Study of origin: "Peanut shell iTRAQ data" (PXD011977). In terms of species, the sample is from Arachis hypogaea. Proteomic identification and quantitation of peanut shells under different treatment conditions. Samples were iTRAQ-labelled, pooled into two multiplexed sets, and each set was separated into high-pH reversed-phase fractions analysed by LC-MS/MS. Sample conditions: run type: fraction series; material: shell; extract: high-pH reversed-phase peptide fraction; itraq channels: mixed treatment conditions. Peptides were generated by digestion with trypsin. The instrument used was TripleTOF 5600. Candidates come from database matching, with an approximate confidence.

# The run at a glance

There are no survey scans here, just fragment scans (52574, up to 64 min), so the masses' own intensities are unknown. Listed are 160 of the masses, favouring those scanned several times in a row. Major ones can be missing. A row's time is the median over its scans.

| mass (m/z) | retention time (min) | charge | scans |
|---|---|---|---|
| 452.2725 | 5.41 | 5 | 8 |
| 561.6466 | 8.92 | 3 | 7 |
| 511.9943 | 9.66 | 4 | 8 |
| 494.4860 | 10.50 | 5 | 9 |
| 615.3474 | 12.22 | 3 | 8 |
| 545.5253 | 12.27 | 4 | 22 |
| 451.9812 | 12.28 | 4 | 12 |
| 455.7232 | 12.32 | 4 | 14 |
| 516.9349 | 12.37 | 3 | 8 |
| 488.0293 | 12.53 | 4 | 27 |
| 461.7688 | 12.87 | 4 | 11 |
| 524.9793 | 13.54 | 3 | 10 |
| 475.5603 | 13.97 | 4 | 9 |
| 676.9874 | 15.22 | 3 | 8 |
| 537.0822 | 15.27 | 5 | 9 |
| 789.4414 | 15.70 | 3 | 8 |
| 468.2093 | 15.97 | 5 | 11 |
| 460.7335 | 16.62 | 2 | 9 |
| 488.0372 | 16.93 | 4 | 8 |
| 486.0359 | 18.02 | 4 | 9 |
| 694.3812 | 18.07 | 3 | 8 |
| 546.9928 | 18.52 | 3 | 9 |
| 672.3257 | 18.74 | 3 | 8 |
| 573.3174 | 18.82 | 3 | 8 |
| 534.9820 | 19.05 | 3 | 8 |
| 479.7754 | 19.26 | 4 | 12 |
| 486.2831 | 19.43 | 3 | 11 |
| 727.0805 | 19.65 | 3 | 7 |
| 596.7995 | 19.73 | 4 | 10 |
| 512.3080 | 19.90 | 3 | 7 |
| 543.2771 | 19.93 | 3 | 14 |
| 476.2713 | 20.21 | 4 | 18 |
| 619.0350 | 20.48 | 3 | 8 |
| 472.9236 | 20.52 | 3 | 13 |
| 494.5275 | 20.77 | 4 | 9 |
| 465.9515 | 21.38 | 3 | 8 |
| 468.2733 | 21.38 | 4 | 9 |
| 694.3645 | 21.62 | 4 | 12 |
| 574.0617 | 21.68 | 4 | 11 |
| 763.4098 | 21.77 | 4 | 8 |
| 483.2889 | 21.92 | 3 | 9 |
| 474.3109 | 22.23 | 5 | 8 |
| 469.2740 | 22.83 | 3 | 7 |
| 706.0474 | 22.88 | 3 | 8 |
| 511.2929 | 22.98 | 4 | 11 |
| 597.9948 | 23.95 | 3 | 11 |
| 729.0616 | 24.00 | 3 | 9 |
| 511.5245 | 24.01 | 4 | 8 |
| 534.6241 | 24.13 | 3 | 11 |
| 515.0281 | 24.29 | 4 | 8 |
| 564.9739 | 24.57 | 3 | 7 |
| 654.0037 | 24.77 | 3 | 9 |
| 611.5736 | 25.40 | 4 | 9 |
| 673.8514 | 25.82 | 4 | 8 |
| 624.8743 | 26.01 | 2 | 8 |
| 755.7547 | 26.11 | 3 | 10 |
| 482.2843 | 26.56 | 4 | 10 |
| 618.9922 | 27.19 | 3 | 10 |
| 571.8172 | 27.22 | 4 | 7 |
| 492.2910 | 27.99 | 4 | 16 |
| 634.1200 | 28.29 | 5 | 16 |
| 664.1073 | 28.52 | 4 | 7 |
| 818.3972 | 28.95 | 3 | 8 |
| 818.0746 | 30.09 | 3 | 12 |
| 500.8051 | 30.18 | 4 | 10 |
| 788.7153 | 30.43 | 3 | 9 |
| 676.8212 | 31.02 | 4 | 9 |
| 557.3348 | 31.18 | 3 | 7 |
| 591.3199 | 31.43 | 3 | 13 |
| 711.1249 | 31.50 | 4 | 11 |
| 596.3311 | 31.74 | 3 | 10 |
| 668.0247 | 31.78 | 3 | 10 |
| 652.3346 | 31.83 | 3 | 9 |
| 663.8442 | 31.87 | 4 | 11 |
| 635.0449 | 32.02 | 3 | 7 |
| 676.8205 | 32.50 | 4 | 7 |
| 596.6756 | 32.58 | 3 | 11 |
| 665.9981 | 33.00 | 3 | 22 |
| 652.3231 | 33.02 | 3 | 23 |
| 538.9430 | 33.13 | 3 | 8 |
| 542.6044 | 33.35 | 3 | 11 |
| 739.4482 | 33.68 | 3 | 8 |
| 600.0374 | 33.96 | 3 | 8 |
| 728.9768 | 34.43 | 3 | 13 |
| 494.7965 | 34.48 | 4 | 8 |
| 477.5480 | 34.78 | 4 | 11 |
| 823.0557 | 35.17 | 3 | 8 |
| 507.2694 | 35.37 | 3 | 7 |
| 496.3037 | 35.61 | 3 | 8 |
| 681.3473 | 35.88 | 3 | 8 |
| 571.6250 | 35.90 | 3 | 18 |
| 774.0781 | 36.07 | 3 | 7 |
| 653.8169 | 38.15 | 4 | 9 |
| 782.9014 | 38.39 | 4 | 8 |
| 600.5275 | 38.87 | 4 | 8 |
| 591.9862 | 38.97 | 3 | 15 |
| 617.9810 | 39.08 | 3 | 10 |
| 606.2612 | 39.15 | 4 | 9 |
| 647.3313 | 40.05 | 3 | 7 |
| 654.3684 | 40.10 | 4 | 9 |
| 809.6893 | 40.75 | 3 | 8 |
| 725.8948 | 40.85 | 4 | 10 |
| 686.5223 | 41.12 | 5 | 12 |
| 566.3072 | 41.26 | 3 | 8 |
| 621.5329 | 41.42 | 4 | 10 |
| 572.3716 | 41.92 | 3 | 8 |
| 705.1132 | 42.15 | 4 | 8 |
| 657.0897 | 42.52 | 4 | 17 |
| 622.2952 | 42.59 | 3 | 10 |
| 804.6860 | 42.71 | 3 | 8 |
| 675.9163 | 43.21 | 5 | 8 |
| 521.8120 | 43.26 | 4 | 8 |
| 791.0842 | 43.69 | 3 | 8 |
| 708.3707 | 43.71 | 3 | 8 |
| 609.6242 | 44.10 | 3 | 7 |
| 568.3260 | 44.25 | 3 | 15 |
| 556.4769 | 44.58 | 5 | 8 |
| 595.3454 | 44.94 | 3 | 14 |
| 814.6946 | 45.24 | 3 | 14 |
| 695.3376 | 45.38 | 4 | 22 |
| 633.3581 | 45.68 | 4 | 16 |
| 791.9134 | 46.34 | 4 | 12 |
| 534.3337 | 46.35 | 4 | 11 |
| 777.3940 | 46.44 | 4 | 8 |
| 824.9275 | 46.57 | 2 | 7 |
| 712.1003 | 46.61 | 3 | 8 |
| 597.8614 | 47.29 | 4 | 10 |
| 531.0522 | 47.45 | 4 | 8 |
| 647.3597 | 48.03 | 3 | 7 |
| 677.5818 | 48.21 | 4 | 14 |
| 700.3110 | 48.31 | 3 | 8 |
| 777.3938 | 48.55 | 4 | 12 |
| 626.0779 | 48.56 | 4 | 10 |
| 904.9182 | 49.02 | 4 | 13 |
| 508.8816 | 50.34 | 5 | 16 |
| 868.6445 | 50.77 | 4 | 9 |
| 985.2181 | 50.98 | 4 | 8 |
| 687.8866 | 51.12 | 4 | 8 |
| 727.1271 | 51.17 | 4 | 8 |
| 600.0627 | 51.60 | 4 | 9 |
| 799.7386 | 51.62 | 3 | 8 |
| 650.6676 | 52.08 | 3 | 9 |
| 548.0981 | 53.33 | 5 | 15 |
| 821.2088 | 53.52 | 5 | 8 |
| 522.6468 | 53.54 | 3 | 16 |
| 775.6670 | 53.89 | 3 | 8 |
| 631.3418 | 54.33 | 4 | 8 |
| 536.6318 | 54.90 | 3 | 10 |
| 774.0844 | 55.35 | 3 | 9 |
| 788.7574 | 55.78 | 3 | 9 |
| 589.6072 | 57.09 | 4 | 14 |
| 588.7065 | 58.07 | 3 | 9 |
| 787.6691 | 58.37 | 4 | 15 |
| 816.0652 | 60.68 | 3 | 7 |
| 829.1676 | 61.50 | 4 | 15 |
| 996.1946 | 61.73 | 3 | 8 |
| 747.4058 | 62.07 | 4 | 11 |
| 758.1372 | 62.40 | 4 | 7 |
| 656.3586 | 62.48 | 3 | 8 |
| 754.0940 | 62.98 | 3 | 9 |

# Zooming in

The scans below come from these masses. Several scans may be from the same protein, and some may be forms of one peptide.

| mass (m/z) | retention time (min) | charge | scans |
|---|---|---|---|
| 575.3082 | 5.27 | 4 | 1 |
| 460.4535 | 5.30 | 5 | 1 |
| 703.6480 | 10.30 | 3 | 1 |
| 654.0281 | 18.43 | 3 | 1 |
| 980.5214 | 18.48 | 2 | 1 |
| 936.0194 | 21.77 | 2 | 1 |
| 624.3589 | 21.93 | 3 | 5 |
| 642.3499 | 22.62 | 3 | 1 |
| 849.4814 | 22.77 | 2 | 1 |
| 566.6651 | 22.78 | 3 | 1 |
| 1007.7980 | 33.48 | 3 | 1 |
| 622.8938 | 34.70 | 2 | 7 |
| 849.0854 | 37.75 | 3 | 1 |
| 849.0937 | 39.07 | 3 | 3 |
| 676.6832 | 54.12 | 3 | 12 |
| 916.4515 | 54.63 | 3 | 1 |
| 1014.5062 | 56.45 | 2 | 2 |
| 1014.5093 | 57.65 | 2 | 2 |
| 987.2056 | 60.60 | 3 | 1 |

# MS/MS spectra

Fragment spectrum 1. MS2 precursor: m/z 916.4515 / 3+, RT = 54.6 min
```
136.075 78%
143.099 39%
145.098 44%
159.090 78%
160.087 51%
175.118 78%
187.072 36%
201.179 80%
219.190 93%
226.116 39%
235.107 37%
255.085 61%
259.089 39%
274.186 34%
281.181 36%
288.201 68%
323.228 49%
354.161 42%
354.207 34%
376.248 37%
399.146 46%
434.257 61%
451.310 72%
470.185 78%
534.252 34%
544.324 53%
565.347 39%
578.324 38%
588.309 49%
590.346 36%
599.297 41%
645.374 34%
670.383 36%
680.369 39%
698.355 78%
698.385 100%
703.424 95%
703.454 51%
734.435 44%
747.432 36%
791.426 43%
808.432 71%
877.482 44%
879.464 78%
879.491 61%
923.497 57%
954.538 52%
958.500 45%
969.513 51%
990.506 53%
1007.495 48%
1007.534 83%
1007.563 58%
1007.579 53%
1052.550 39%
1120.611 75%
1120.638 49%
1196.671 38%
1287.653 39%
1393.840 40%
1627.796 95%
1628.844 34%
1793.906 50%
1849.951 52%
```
Likeliest peptide: [+304.2054]-EYTPQQYADNLLQAYTQQLR (near certain, 99%)
Source protein: GDSL esterase/lipase (Ahy_A10g051274, A0A445BCB9)
Marked peaks: {"y1": 175.118, "y2": 288.201, "y4": 544.324, "y5": 645.374, "y6": 808.432, "y7": 879.464, "y8": 1007.534, "y9": 1120.611, "b1": 434.257, "b3": 698.355, "b11": 1627.796, "y8-NH3": 990.506, "b3-H2O": 680.369, "a3": 670.383, "imm. Y": 136.075}

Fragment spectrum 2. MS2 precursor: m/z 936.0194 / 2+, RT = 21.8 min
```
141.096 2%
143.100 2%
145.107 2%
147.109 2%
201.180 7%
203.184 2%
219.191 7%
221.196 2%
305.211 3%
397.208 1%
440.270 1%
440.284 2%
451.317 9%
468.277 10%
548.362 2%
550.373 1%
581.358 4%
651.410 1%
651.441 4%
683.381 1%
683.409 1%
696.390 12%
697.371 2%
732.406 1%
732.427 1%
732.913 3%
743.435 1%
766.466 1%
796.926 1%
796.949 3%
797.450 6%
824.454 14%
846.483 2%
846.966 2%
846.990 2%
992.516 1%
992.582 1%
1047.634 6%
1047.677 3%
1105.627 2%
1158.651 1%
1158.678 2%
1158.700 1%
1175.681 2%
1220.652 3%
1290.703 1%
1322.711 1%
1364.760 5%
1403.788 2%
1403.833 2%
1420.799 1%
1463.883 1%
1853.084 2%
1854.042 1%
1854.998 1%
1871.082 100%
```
Likeliest peptide: [+304.2054]-YLDQPALDTVK[+304.2054] (near certain, 99%)
Source protein: Guanosine nucleotide diphosphate dissociation inhibitor (Ahy_A03g010704, A0A445DN92)
Marked peaks: {"y1": 451.317, "y3": 651.441, "y4": 766.466, "y5²⁺": 440.270, "y7": 1047.634, "y8": 1175.681, "y9": 1290.703, "y10": 1403.788, "b1": 468.277, "b2": 581.358, "b3": 696.390, "b4": 824.454, "b6": 992.516, "b7": 1105.627, "b8": 1220.652, "y8-NH3": 1158.678, "a1": 440.284, "prec": 1871.082, "int PALD": 397.208, "whole tag": 305.211}

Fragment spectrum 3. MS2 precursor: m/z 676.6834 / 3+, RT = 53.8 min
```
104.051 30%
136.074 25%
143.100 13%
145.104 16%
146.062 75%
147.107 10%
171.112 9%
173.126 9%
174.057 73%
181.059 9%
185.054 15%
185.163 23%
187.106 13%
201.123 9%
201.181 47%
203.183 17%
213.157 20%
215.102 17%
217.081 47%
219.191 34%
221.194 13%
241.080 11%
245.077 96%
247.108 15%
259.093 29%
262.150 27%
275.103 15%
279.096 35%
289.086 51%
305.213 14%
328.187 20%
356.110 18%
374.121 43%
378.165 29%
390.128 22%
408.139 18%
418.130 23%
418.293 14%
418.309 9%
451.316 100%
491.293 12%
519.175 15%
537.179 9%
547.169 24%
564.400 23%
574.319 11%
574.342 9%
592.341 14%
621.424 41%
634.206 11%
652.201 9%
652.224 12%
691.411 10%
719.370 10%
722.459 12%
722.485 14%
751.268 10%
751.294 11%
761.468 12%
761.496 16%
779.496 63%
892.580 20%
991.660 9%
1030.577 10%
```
Likeliest peptide: [+42.0106]-MDEEYDVIVLGTGLK[+304.2054] (near certain, 99%)
Source protein: Guanosine nucleotide diphosphate dissociation inhibitor (Ahy_A03g010704, A0A445DN92)
Marked peaks: {"y1": 451.316, "y2": 564.400, "y3": 621.424, "y4": 722.459, "y5": 779.496, "y6": 892.580, "y7": 991.660, "b1": 174.057, "b2": 289.086, "b3": 418.130, "b4": 547.169, "y5-H2O": 761.496, "a1": 146.062, "a3": 390.128, "a4": 519.175, "int LG": 171.112, "int DV": 215.102, "int DE-CO": 217.081, "int EE-H2O": 241.080, "int DE": 245.077, "int EE": 259.093, "int YD": 279.096, "int DVI": 328.187, "int DEE-H2O": 356.110, "int DEE": 374.121, "int YDV": 378.165, "int EYD": 408.139, "int DEEY": 537.179, "imm. M": 104.051, "imm. Y": 136.074, "whole tag": 305.213}

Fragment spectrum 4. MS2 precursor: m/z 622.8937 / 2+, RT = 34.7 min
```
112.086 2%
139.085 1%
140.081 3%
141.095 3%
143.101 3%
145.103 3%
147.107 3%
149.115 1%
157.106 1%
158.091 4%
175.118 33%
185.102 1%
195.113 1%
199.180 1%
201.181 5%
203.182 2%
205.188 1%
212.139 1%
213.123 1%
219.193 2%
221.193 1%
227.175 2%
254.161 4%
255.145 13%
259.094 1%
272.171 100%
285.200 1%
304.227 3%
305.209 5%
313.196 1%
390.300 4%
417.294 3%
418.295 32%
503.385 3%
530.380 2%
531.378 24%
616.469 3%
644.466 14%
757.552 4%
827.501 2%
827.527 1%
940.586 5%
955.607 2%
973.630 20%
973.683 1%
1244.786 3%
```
Likeliest peptide: [+304.2054]-LLILTDPR (near certain, 99%)
Source protein: Small ribosomal subunit protein uS2 (Ahy_A10g051217, A0A445BC00)
Marked peaks: {"y1": 175.118, "y2": 272.171, "y7": 827.501, "b1": 418.295, "b2": 531.378, "b3": 644.466, "b4": 757.552, "b6": 973.630, "y1-NH3": 158.091, "y2-H2O": 254.161, "y2-NH3": 255.145, "b6-H2O": 955.607, "a1": 390.300, "a2": 503.385, "a3": 616.469, "prec": 1244.786, "int LI-CO": 199.180, "int LI": 227.175, "imm. R-NH3": 112.086}

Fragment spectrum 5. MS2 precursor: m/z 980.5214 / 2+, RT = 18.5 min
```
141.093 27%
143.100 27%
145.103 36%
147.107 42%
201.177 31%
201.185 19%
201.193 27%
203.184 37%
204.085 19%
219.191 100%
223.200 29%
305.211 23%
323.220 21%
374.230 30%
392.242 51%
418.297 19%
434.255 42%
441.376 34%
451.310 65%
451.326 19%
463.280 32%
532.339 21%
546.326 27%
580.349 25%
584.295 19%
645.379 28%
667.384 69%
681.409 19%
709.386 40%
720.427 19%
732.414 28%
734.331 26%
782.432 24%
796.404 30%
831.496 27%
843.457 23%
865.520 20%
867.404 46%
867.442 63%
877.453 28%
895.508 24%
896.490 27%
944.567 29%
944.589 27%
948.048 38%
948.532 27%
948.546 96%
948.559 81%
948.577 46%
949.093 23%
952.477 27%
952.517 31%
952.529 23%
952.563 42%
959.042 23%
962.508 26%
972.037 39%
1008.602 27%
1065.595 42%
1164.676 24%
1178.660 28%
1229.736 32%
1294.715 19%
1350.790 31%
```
Likeliest peptide: [+304.2054]-SAM[+15.9949]VSVIGLDSEK[+304.2054] (near certain, 99%)
Source protein: Malonyl-CoA:ACP transacylase (MAT) domain-containing protein (Ahy_A01g004327, A0A445EVS9)
Marked peaks: {"y1": 451.310, "y3": 667.384, "y4": 782.432, "y5": 895.508, "y6": 952.529, "y8": 1164.676, "y10": 1350.790, "b1": 392.242, "b2": 463.280, "b4": 709.386, "b5": 796.404, "b8": 1065.595, "b9": 1178.660, "b5-CH4SO": 732.414, "b7-CH4SO": 944.567, "prec-CH4SO²⁺": 948.546, "prec-NH3²⁺": 972.037, "whole tag": 305.211}

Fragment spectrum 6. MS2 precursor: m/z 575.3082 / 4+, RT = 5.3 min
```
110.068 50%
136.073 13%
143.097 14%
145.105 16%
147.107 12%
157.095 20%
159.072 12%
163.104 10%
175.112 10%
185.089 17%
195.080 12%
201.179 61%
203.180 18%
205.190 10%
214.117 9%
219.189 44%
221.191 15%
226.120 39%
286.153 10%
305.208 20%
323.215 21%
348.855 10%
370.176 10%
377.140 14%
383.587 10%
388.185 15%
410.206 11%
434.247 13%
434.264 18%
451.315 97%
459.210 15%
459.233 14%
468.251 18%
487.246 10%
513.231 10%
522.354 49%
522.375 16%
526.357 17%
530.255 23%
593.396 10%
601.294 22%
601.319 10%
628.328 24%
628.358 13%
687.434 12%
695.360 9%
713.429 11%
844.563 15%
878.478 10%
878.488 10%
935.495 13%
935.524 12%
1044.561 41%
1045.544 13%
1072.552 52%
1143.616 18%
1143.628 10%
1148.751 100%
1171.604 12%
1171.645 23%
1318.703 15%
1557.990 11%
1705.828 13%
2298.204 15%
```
Likeliest peptide: [+304.2054]-EHGIHGHVFAGSGNAAK[+304.2054] isolated at M+1 (very likely, 85%); alternatively [+304.2054]-EHGIHGHVFAGSGN[+0.9840]AAK[+304.2054] (long shot, 10%)
Source protein: Bacterial surface antigen (D15) domain-containing protein (Ahy_A07g031825, A0A445C564)
Marked peaks under the best match: {"y1": 451.315, "y2": 522.354, "y3": 593.396, "b1": 434.264, "b3": 628.328, "b5": 878.478, "b6": 935.495, "b6²⁺": 468.251, "b7": 1072.552, "b8": 1171.645, "b9": 1318.703, "b10²⁺": 695.360, "a7": 1044.561, "a8": 1143.628}

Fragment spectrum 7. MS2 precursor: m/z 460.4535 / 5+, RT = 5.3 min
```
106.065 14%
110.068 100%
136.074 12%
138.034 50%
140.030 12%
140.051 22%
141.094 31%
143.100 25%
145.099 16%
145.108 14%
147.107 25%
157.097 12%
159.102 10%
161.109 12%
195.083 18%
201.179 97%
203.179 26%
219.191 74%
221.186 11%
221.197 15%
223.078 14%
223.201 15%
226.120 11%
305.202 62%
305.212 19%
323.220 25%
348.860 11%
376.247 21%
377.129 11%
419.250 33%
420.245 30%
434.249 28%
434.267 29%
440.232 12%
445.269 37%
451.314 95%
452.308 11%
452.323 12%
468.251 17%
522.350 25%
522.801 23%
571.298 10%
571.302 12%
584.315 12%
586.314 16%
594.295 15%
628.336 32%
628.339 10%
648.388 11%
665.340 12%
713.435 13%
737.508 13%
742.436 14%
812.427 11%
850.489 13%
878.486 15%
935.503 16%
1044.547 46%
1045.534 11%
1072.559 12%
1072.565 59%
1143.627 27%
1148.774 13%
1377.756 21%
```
Likeliest peptide: [+304.2054]-EHGIHGHVFAGSGNAAK[+304.2054] isolated at M+1 (very likely, 90%); alternatively [+304.2054]-EHGIHGHVFAGSGN[+0.9840]AAK[+304.2054] (long shot, 5%)
Source protein: Bacterial surface antigen (D15) domain-containing protein (Ahy_A07g031825, A0A445C564)
Marked peaks under the best match: {"y1": 451.314, "y2": 522.350, "b1": 434.249, "b2": 571.302, "b3": 628.336, "b5": 878.486, "b6": 935.503, "b6²⁺": 468.251, "b7": 1072.559, "b8²⁺": 586.314, "b9³⁺": 440.232, "imm. H": 110.068, "whole tag": 305.212}

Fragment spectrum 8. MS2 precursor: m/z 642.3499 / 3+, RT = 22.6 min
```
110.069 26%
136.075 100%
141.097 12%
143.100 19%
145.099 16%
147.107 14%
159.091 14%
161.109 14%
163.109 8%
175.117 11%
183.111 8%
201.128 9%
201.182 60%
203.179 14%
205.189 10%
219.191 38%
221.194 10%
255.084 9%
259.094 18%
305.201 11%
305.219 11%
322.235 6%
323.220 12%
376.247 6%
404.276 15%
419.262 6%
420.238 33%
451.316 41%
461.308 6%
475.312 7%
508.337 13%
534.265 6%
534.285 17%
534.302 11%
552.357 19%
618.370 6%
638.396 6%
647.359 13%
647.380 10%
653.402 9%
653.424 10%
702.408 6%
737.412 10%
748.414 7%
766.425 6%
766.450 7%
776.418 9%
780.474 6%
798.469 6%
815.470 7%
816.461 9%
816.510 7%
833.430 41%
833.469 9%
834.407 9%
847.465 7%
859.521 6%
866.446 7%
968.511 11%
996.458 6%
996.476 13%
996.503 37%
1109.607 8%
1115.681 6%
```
Likeliest peptide: [+304.2054]-N[+0.9840]NLEGYIYTTK[+304.2054] (very likely, 90%); alternatively [+304.2054]-NN[+0.9840]LEGYIYTTK[+304.2054] (long shot, 5%)
Source protein: Heat shock 70 kDa protein 17 (Ahy_A04g021571, A0A445DKT8)
Marked peaks under the best match: {"y1": 451.316, "y2": 552.357, "y3": 653.424, "y4": 816.461, "b1": 420.238, "b2": 534.285, "b3": 647.359, "b4": 776.418, "b5": 833.430, "b6": 996.503, "y4-H2O": 798.469, "a4": 748.414, "imm. Y": 136.075}

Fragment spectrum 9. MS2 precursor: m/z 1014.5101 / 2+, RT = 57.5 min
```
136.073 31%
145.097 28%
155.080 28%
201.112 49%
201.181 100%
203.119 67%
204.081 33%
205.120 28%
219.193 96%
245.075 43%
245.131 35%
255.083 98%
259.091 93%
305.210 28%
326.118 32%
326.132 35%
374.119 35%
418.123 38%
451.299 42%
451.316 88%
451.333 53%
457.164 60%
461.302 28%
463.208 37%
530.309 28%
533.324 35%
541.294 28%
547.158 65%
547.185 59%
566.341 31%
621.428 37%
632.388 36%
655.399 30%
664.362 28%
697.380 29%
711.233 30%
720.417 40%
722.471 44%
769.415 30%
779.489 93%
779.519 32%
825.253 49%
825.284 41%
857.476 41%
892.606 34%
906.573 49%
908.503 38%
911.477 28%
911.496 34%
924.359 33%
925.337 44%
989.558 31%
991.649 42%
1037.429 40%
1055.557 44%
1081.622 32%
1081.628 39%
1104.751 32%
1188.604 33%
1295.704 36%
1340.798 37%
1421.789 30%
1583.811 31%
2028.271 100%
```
The same neutral mass as scan 3, at another charge, but 4 min later. Recurring here: that scan's b3, y1, y3, y4, y5 and y7.
Likeliest peptide: [+42.0106]-MDEEYDVIVLGTGLK[+304.2054] (near certain, 99%)
Source protein: Guanosine nucleotide diphosphate dissociation inhibitor (Ahy_A03g010704, A0A445DN92)
Marked peaks: {"y1": 451.316, "y3": 621.428, "y4": 722.471, "y5": 779.489, "y7": 991.649, "y8": 1104.751, "b3": 418.123, "b6": 825.253, "b8": 1037.429, "whole tag": 305.210}

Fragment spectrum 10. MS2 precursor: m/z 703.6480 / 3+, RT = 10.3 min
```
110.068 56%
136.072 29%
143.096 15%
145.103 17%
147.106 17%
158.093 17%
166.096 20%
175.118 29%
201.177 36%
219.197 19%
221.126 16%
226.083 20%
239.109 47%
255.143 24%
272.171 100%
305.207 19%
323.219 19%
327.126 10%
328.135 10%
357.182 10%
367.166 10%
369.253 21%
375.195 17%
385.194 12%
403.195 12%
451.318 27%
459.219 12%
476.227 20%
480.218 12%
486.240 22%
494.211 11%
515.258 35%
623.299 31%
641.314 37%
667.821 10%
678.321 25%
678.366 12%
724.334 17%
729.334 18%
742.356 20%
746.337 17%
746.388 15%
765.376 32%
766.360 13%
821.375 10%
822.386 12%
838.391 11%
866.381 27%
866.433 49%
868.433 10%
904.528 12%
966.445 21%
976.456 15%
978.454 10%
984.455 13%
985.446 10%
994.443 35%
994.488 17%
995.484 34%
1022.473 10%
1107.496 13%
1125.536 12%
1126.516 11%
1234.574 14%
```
Likeliest peptide: HTPGTFTNQMQTSYNEPR (near certain, 99%)
Source protein: Small ribosomal subunit protein uS2 (Ahy_A10g051217, A0A445BC00)
Marked peaks: {"y1": 175.118, "y2": 272.171, "y4": 515.258, "y5": 678.321, "y8": 994.443, "b2": 239.109, "b6": 641.314, "b7": 742.356, "b9": 984.455, "y1-NH3": 158.093, "y2-NH3": 255.143, "y8-H2O": 976.456, "y9-H2O": 1107.496, "b5-H2O": 476.227, "b6-H2O": 623.299, "b7-H2O": 724.334, "b8-H2O": 838.391, "b9-H2O": 966.445, "int PGTF": 403.195, "imm. H": 110.068}

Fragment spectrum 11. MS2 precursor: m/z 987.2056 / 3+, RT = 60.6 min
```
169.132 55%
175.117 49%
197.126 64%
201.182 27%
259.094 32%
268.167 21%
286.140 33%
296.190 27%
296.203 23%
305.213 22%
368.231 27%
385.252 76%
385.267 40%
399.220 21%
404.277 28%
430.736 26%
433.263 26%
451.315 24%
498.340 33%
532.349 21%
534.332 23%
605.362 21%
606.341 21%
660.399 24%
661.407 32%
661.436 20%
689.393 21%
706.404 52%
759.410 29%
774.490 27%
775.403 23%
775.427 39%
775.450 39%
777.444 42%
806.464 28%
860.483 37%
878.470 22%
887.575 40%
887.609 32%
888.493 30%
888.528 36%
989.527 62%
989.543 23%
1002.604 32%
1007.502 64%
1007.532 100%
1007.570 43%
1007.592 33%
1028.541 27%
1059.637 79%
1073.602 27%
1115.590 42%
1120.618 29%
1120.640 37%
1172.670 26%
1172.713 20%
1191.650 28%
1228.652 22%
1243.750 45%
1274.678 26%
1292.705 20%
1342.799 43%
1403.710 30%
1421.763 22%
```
Likeliest peptide: [+304.2054]-QTATATEIATEPVVALGDLIYIPLR (near certain, 99%)
Source protein: PWWP domain-containing protein (Ahy_A08g038535, A0A445BTQ9)
Marked peaks: {"y1": 175.117, "y3": 385.252, "y4": 498.340, "y5": 661.407, "y6": 774.490, "y7": 887.575, "y8": 1002.604, "y9": 1059.637, "y10": 1172.713, "y11": 1243.750, "y12": 1342.799, "b1": 433.263, "b3": 605.362, "b4": 706.404, "b5": 777.444, "b7": 1007.532, "b8": 1120.618, "b9": 1191.650, "b10": 1292.705, "b11": 1421.763, "y3-NH3": 368.231, "b6-H2O": 860.483, "b7-H2O": 989.527, "b10-H2O": 1274.678, "b11-H2O": 1403.710, "int LGD": 286.140, "whole tag": 305.213}

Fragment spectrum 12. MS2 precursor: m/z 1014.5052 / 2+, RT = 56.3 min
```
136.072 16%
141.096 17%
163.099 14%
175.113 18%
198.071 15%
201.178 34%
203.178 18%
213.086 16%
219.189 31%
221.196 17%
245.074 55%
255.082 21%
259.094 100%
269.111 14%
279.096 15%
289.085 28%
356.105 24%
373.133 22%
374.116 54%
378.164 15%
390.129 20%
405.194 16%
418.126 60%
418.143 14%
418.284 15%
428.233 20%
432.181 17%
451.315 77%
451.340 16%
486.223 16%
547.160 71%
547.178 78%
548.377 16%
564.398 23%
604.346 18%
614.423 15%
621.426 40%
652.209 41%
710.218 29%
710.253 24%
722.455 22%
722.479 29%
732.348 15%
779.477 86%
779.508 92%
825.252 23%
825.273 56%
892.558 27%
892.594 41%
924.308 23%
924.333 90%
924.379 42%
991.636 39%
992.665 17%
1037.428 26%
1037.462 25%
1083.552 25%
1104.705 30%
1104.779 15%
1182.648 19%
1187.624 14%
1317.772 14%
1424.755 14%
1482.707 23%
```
Same precursor as scan 9. Recurring here: that scan's b3, b6, b8, y1, y3, y4 and y7.
Likeliest peptide: [+42.0106]-MDEEYDVIVLGTGLK[+304.2054] (near certain, 99%)
Source protein: Guanosine nucleotide diphosphate dissociation inhibitor (Ahy_A03g010704, A0A445DN92)
Marked peaks: {"y1": 451.315, "y2": 564.398, "y3": 621.426, "y4": 722.479, "y5": 779.508, "y6": 892.594, "y7": 991.636, "b2": 289.085, "b3": 418.126, "b4": 547.178, "b6": 825.252, "b7": 924.333, "b8": 1037.428, "a3": 390.129}

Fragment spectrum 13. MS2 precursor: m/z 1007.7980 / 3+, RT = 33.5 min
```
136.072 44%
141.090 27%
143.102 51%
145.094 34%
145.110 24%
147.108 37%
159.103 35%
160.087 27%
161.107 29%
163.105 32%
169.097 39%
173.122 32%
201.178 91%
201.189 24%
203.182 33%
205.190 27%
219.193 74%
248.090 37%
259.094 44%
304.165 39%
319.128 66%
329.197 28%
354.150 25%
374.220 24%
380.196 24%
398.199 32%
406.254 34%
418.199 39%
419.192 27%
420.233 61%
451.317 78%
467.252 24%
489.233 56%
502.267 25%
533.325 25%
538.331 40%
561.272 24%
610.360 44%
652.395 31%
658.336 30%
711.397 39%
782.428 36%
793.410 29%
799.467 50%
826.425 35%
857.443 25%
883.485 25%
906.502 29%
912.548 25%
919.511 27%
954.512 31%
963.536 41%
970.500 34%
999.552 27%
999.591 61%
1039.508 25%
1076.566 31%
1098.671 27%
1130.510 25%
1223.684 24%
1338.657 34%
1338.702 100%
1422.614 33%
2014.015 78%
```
Likeliest peptide: [+304.2054]-TFGTN[+0.9840]GSC[+57.0215]YEEGN[+0.9840]EAVSIFNSK[+304.2054] (toss-up, 50%); alternatively [+304.2054]-TFGTN[+0.9840]GSC[+57.0215]YEEGNEAVSIFNSK[+304.2054] isolated at M+1 (toss-up, 45%)
Source protein: GDSL esterase/lipase (Ahy_A10g051274, A0A445BCB9)
Marked peaks under the best match: {"y1": 451.317, "y3": 652.395, "y4": 799.467, "y5": 912.548, "y6": 999.591, "b4": 711.397, "b5": 826.425, "b8": 1130.510, "b10": 1422.614, "y4-NH3": 782.428}

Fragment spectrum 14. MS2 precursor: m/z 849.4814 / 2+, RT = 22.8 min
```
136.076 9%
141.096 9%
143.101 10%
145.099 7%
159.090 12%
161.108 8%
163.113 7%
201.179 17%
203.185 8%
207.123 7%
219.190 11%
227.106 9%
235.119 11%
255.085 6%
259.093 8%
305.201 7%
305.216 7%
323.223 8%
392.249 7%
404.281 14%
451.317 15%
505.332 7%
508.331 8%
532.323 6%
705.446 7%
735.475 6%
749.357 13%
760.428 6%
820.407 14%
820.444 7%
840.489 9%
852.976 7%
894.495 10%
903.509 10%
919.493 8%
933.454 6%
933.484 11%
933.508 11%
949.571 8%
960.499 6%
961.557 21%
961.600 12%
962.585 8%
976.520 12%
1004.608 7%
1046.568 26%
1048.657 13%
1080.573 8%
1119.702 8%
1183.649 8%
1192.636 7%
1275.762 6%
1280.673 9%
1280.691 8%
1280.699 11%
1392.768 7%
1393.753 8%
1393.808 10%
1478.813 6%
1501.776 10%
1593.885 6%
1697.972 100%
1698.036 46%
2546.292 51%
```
Likeliest peptide: [+304.2054]-SLISGLENEK[+304.2054] (very likely, 90%)
Source protein: MAR-binding filament-like protein (Ahy_A07g037363, A0A445CII2)
Marked peaks: {"y1": 451.317, "y7": 1080.573, "b1": 392.249, "b2": 505.332, "b4": 705.446, "b7": 1004.608, "y5-NH3": 919.493, "y6-NH3": 976.520, "prec-H2O²⁺": 840.489, "whole tag": 305.216}

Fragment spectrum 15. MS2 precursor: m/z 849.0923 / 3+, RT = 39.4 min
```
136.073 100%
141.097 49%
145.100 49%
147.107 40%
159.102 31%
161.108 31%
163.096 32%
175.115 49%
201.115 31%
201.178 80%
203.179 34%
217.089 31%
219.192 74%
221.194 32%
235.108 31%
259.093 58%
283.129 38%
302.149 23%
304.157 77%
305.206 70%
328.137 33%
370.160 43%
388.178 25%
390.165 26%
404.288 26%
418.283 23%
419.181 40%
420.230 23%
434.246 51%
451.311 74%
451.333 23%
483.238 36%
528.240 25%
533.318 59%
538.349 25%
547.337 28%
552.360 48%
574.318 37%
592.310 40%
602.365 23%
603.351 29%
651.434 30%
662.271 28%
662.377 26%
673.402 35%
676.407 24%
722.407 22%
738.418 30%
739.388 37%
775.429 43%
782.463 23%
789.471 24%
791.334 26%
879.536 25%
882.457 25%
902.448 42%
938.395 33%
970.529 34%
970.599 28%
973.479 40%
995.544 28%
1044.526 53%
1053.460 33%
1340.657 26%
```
Likeliest peptide: [+304.2054]-EASFYAASESGFDDLVTK[+304.2054] (very likely, 90%)
Source protein: Uncharacterized protein (Ahy_A05g021782, A0A445CYB3)
Marked peaks: {"y1": 451.311, "y2": 552.360, "y3": 651.434, "y5": 879.536, "b1": 434.246, "b3": 592.310, "b4": 739.388, "b5": 902.448, "b6": 973.479, "b7": 1044.526, "b3-H2O": 574.318, "imm. Y": 136.073}

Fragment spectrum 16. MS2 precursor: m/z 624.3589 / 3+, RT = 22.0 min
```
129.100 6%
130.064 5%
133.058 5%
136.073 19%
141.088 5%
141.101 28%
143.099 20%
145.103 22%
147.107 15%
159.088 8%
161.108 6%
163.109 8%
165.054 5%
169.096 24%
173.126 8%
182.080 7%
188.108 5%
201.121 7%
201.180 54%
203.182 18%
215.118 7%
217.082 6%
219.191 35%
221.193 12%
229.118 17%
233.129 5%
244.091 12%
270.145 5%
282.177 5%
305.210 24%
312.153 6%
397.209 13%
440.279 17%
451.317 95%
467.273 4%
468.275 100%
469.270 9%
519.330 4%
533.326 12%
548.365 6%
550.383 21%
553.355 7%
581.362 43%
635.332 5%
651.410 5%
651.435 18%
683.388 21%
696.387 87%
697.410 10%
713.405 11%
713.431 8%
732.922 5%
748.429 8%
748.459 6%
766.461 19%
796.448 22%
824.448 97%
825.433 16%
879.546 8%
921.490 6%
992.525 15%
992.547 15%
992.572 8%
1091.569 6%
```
The same neutral mass as scan 2, in a different charge state and at about the same time. Shared peaks include that scan's b2, b3, b4, b6, y1, y3, y4 and y5²⁺.
Likeliest peptide: [+304.2054]-YLDQPALDTVK[+304.2054] (near certain, 99%)
Source protein: Guanosine nucleotide diphosphate dissociation inhibitor (Ahy_A03g010704, A0A445DN92)
Marked peaks: {"y1": 451.317, "y2": 550.383, "y3": 651.435, "y4": 766.461, "y5": 879.546, "y5²⁺": 440.279, "b1": 468.275, "b2": 581.362, "b3": 696.387, "b4": 824.448, "b5": 921.490, "b6": 992.525, "y4-H2O": 748.459, "y6-NH3²⁺": 467.273, "a2": 553.355, "a4": 796.448, "int PA-CO": 141.101, "int PA": 169.096, "int TV": 201.121, "int DT": 217.082, "int LD": 229.118, "int DQ": 244.091, "int PALD": 397.209, "imm. Y": 136.073}

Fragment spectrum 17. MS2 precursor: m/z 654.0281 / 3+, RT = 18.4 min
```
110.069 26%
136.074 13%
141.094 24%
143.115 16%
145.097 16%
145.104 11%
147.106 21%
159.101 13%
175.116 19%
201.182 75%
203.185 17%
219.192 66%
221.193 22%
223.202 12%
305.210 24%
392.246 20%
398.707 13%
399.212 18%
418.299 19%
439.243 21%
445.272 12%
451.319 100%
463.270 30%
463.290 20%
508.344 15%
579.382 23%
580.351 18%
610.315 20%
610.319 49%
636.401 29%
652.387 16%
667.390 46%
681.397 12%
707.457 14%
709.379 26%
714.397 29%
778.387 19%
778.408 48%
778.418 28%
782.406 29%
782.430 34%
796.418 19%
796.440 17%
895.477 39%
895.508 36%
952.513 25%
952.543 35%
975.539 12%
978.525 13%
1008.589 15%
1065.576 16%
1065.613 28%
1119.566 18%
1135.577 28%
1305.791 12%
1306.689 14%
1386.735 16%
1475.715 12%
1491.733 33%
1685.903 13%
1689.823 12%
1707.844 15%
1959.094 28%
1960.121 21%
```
Same neutral mass as scan 5, at another charge and at about the same time. Recurring here: scan 5's b4, b5, b8, y1, y3, y4, y5 and y6.
Likeliest peptide: [+304.2054]-SAM[+15.9949]VSVIGLDSEK[+304.2054] (near certain, 99%)
Source protein: Malonyl-CoA:ACP transacylase (MAT) domain-containing protein (Ahy_A01g004327, A0A445EVS9)
Marked peaks: {"y1": 451.319, "y2": 580.351, "y3": 667.390, "y4": 782.430, "y5": 895.508, "y6": 952.513, "y7": 1065.613, "b1": 392.246, "b2": 463.290, "b3": 610.319, "b4": 709.379, "b5": 796.418, "b6": 895.477, "b7": 1008.589, "b8": 1065.576, "y5-H2O²⁺": 439.243, "b2-H2O": 445.272, "b5-H2O": 778.408, "a4": 681.397}

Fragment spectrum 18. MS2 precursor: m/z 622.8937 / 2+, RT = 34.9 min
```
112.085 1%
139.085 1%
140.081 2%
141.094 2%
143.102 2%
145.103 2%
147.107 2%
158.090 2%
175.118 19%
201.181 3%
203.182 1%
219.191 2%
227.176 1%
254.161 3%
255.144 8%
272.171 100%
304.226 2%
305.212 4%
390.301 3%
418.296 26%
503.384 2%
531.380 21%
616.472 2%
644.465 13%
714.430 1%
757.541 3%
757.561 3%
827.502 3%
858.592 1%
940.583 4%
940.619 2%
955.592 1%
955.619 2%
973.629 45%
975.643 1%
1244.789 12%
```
The same precursor as scan 4 and at about the same time. Shared peaks include that scan's b1, b2, b3, b4, b6, y1, y2 and y7.
Likeliest peptide: [+304.2054]-LLILTDPR (near certain, 99%)
Source protein: Small ribosomal subunit protein uS2 (Ahy_A10g051217, A0A445BC00)
Marked peaks: {"y1": 175.118, "y2": 272.171, "y7": 827.502, "b1": 418.296, "b2": 531.380, "b3": 644.465, "b4": 757.541, "b5": 858.592, "b6": 973.629, "y1-NH3": 158.090, "y2-H2O": 254.161, "y2-NH3": 255.144, "b6-H2O": 955.619, "a1": 390.301, "a2": 503.384, "a3": 616.472, "prec": 1244.789, "int LI": 227.176, "whole tag": 305.212}

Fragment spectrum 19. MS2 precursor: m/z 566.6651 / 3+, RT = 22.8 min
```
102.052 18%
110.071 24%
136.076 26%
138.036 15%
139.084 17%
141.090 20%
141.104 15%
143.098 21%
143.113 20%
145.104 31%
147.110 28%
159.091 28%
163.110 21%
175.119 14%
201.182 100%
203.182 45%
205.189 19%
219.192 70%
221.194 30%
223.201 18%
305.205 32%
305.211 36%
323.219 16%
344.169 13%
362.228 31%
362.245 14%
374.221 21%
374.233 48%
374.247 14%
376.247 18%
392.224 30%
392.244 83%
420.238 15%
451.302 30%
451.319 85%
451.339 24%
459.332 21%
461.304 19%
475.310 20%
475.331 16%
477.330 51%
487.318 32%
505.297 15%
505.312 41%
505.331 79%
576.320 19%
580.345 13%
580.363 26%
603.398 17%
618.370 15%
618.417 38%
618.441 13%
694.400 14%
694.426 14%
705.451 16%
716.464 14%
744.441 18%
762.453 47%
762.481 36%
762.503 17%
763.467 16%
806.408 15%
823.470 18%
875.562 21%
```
Same neutral mass as scan 14, at another charge and at about the same time. The peaks in common include that scan's b1, b2, b4 and y1.
Likeliest peptide: [+304.2054]-SLISGLENEK[+304.2054] (near certain, 99%)
Source protein: MAR-binding filament-like protein (Ahy_A07g037363, A0A445CII2)
Marked peaks: {"y1": 451.319, "y2": 580.363, "y3": 694.400, "b1": 392.244, "b2": 505.331, "b3": 618.417, "b4": 705.451, "b5": 762.453, "b6": 875.562, "y4-NH3": 806.408, "b2-H2O": 487.318, "b5-H2O": 744.441, "a2": 477.330, "whole tag": 305.211}

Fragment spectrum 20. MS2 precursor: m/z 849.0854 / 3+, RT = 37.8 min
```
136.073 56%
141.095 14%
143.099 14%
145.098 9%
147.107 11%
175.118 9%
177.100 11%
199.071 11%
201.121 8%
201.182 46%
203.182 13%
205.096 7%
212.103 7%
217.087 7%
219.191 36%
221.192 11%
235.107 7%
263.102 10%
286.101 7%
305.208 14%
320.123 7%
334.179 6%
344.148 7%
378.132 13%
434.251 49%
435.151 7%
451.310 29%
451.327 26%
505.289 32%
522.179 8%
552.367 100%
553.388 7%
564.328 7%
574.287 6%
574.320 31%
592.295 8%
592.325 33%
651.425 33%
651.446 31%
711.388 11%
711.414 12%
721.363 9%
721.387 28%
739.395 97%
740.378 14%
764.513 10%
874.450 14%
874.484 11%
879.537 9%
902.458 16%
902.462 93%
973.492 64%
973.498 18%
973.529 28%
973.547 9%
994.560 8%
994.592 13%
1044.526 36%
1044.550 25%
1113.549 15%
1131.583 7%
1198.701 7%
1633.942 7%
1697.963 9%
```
The same precursor as scan 15, but 2 min earlier. Recurring here: scan 15's b4, b5, b6, b7, y1, y2, y3 and y5.
Likeliest peptide: [+304.2054]-EASFYAASESGFDDLVTK[+304.2054] (near certain, 99%)
Source protein: Uncharacterized protein (Ahy_A05g021782, A0A445CYB3)
Marked peaks: {"y1": 451.310, "y2": 552.367, "y3": 651.425, "y4": 764.513, "y5": 879.537, "y6": 994.560, "b1": 434.251, "b2": 505.289, "b3": 592.325, "b4": 739.395, "b5": 902.458, "b6": 973.492, "b7": 1044.526, "b8": 1131.583, "b3-H2O": 574.320, "b4-H2O": 721.387, "b8-H2O": 1113.549, "a3": 564.328, "int GF-CO": 177.100, "int VT": 201.121, "int GF": 205.096, "int SF": 235.107, "int FD": 263.102, "int GFD": 320.123, "int GFDD": 435.151, "imm. Y": 136.073}

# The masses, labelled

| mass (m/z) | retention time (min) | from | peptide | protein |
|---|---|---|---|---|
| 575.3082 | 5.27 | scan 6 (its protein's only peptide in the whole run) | [+304.2054]-EHGIHGHVFAGSGNAAK[+304.2054] isolated at M+1 | Bacterial surface antigen (D15) domain-containing protein (A0A445C564) (rests on one peptide) |
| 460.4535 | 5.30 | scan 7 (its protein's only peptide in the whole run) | [+304.2054]-EHGIHGHVFAGSGNAAK[+304.2054] isolated at M+1 | Bacterial surface antigen (D15) domain-containing protein (A0A445C564) (rests on one peptide) |
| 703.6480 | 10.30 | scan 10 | HTPGTFTNQMQTSYNEPR | Small ribosomal subunit protein uS2 (A0A445BC00) |
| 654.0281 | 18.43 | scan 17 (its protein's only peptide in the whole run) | [+304.2054]-SAM[+15.9949]VSVIGLDSEK[+304.2054] | Malonyl-CoA:ACP transacylase (MAT) domain-containing protein (A0A445EVS9) (rests on one peptide) |
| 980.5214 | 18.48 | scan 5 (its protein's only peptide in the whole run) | [+304.2054]-SAM[+15.9949]VSVIGLDSEK[+304.2054] | Malonyl-CoA:ACP transacylase (MAT) domain-containing protein (A0A445EVS9) (rests on one peptide) |
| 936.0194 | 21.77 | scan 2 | [+304.2054]-YLDQPALDTVK[+304.2054] | Guanosine nucleotide diphosphate dissociation inhibitor (A0A445DN92) |
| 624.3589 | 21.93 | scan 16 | [+304.2054]-YLDQPALDTVK[+304.2054] | Guanosine nucleotide diphosphate dissociation inhibitor (A0A445DN92) |
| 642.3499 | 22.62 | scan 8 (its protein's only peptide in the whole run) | [+304.2054]-N[+0.9840]NLEGYIYTTK[+304.2054] (site uncertain) | Heat shock 70 kDa protein 17 (A0A445DKT8) (rests on one peptide) |
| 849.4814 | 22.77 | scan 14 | [+304.2054]-SLISGLENEK[+304.2054] | MAR-binding filament-like protein (A0A445CII2) |
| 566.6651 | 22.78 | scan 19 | [+304.2054]-SLISGLENEK[+304.2054] | MAR-binding filament-like protein (A0A445CII2) |
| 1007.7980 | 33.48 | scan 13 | [+304.2054]-TFGTN[+0.9840]GSC[+57.0215]YEEGN[+0.9840]EAVSIFNSK[+304.2054] (uncertain) | GDSL esterase/lipase (A0A445BCB9) |
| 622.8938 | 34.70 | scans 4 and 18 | [+304.2054]-LLILTDPR | Small ribosomal subunit protein uS2 (A0A445BC00) |
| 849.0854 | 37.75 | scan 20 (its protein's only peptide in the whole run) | [+304.2054]-EASFYAASESGFDDLVTK[+304.2054] | Uncharacterized protein (A0A445CYB3) (rests on one peptide) |
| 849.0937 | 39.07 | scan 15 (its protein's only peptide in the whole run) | [+304.2054]-EASFYAASESGFDDLVTK[+304.2054] | Uncharacterized protein (A0A445CYB3) (rests on one peptide) |
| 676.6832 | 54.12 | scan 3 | [+42.0106]-MDEEYDVIVLGTGLK[+304.2054] | Guanosine nucleotide diphosphate dissociation inhibitor (A0A445DN92) |
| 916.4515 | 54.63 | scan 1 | [+304.2054]-EYTPQQYADNLLQAYTQQLR | GDSL esterase/lipase (A0A445BCB9) |
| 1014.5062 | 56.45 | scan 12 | [+42.0106]-MDEEYDVIVLGTGLK[+304.2054] | Guanosine nucleotide diphosphate dissociation inhibitor (A0A445DN92) |
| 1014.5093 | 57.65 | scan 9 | [+42.0106]-MDEEYDVIVLGTGLK[+304.2054] | Guanosine nucleotide diphosphate dissociation inhibitor (A0A445DN92) |
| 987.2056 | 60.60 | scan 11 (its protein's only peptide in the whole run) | [+304.2054]-QTATATEIATEPVVALGDLIYIPLR | PWWP domain-containing protein (A0A445BTQ9) (rests on one peptide) |

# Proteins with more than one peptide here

- Scans 1 and 13: 2 peptides of GDSL esterase/lipase (Ahy_A10g051274, A0A445BCB9). These scans cover residues 186-205 and 845-866 of its 994 residues.
- Scans 2, 3, 9, 12 and 16: 2 peptides of Guanosine nucleotide diphosphate dissociation inhibitor (Ahy_A03g010704, A0A445DN92). These scans cover residues 1-15 and 209-219 of its 463 residues.
- Scans 4, 10 and 18: 2 peptides of Small ribosomal subunit protein uS2 (Ahy_A10g051217, A0A445BC00). These scans cover residues 111-136 of its 308 residues.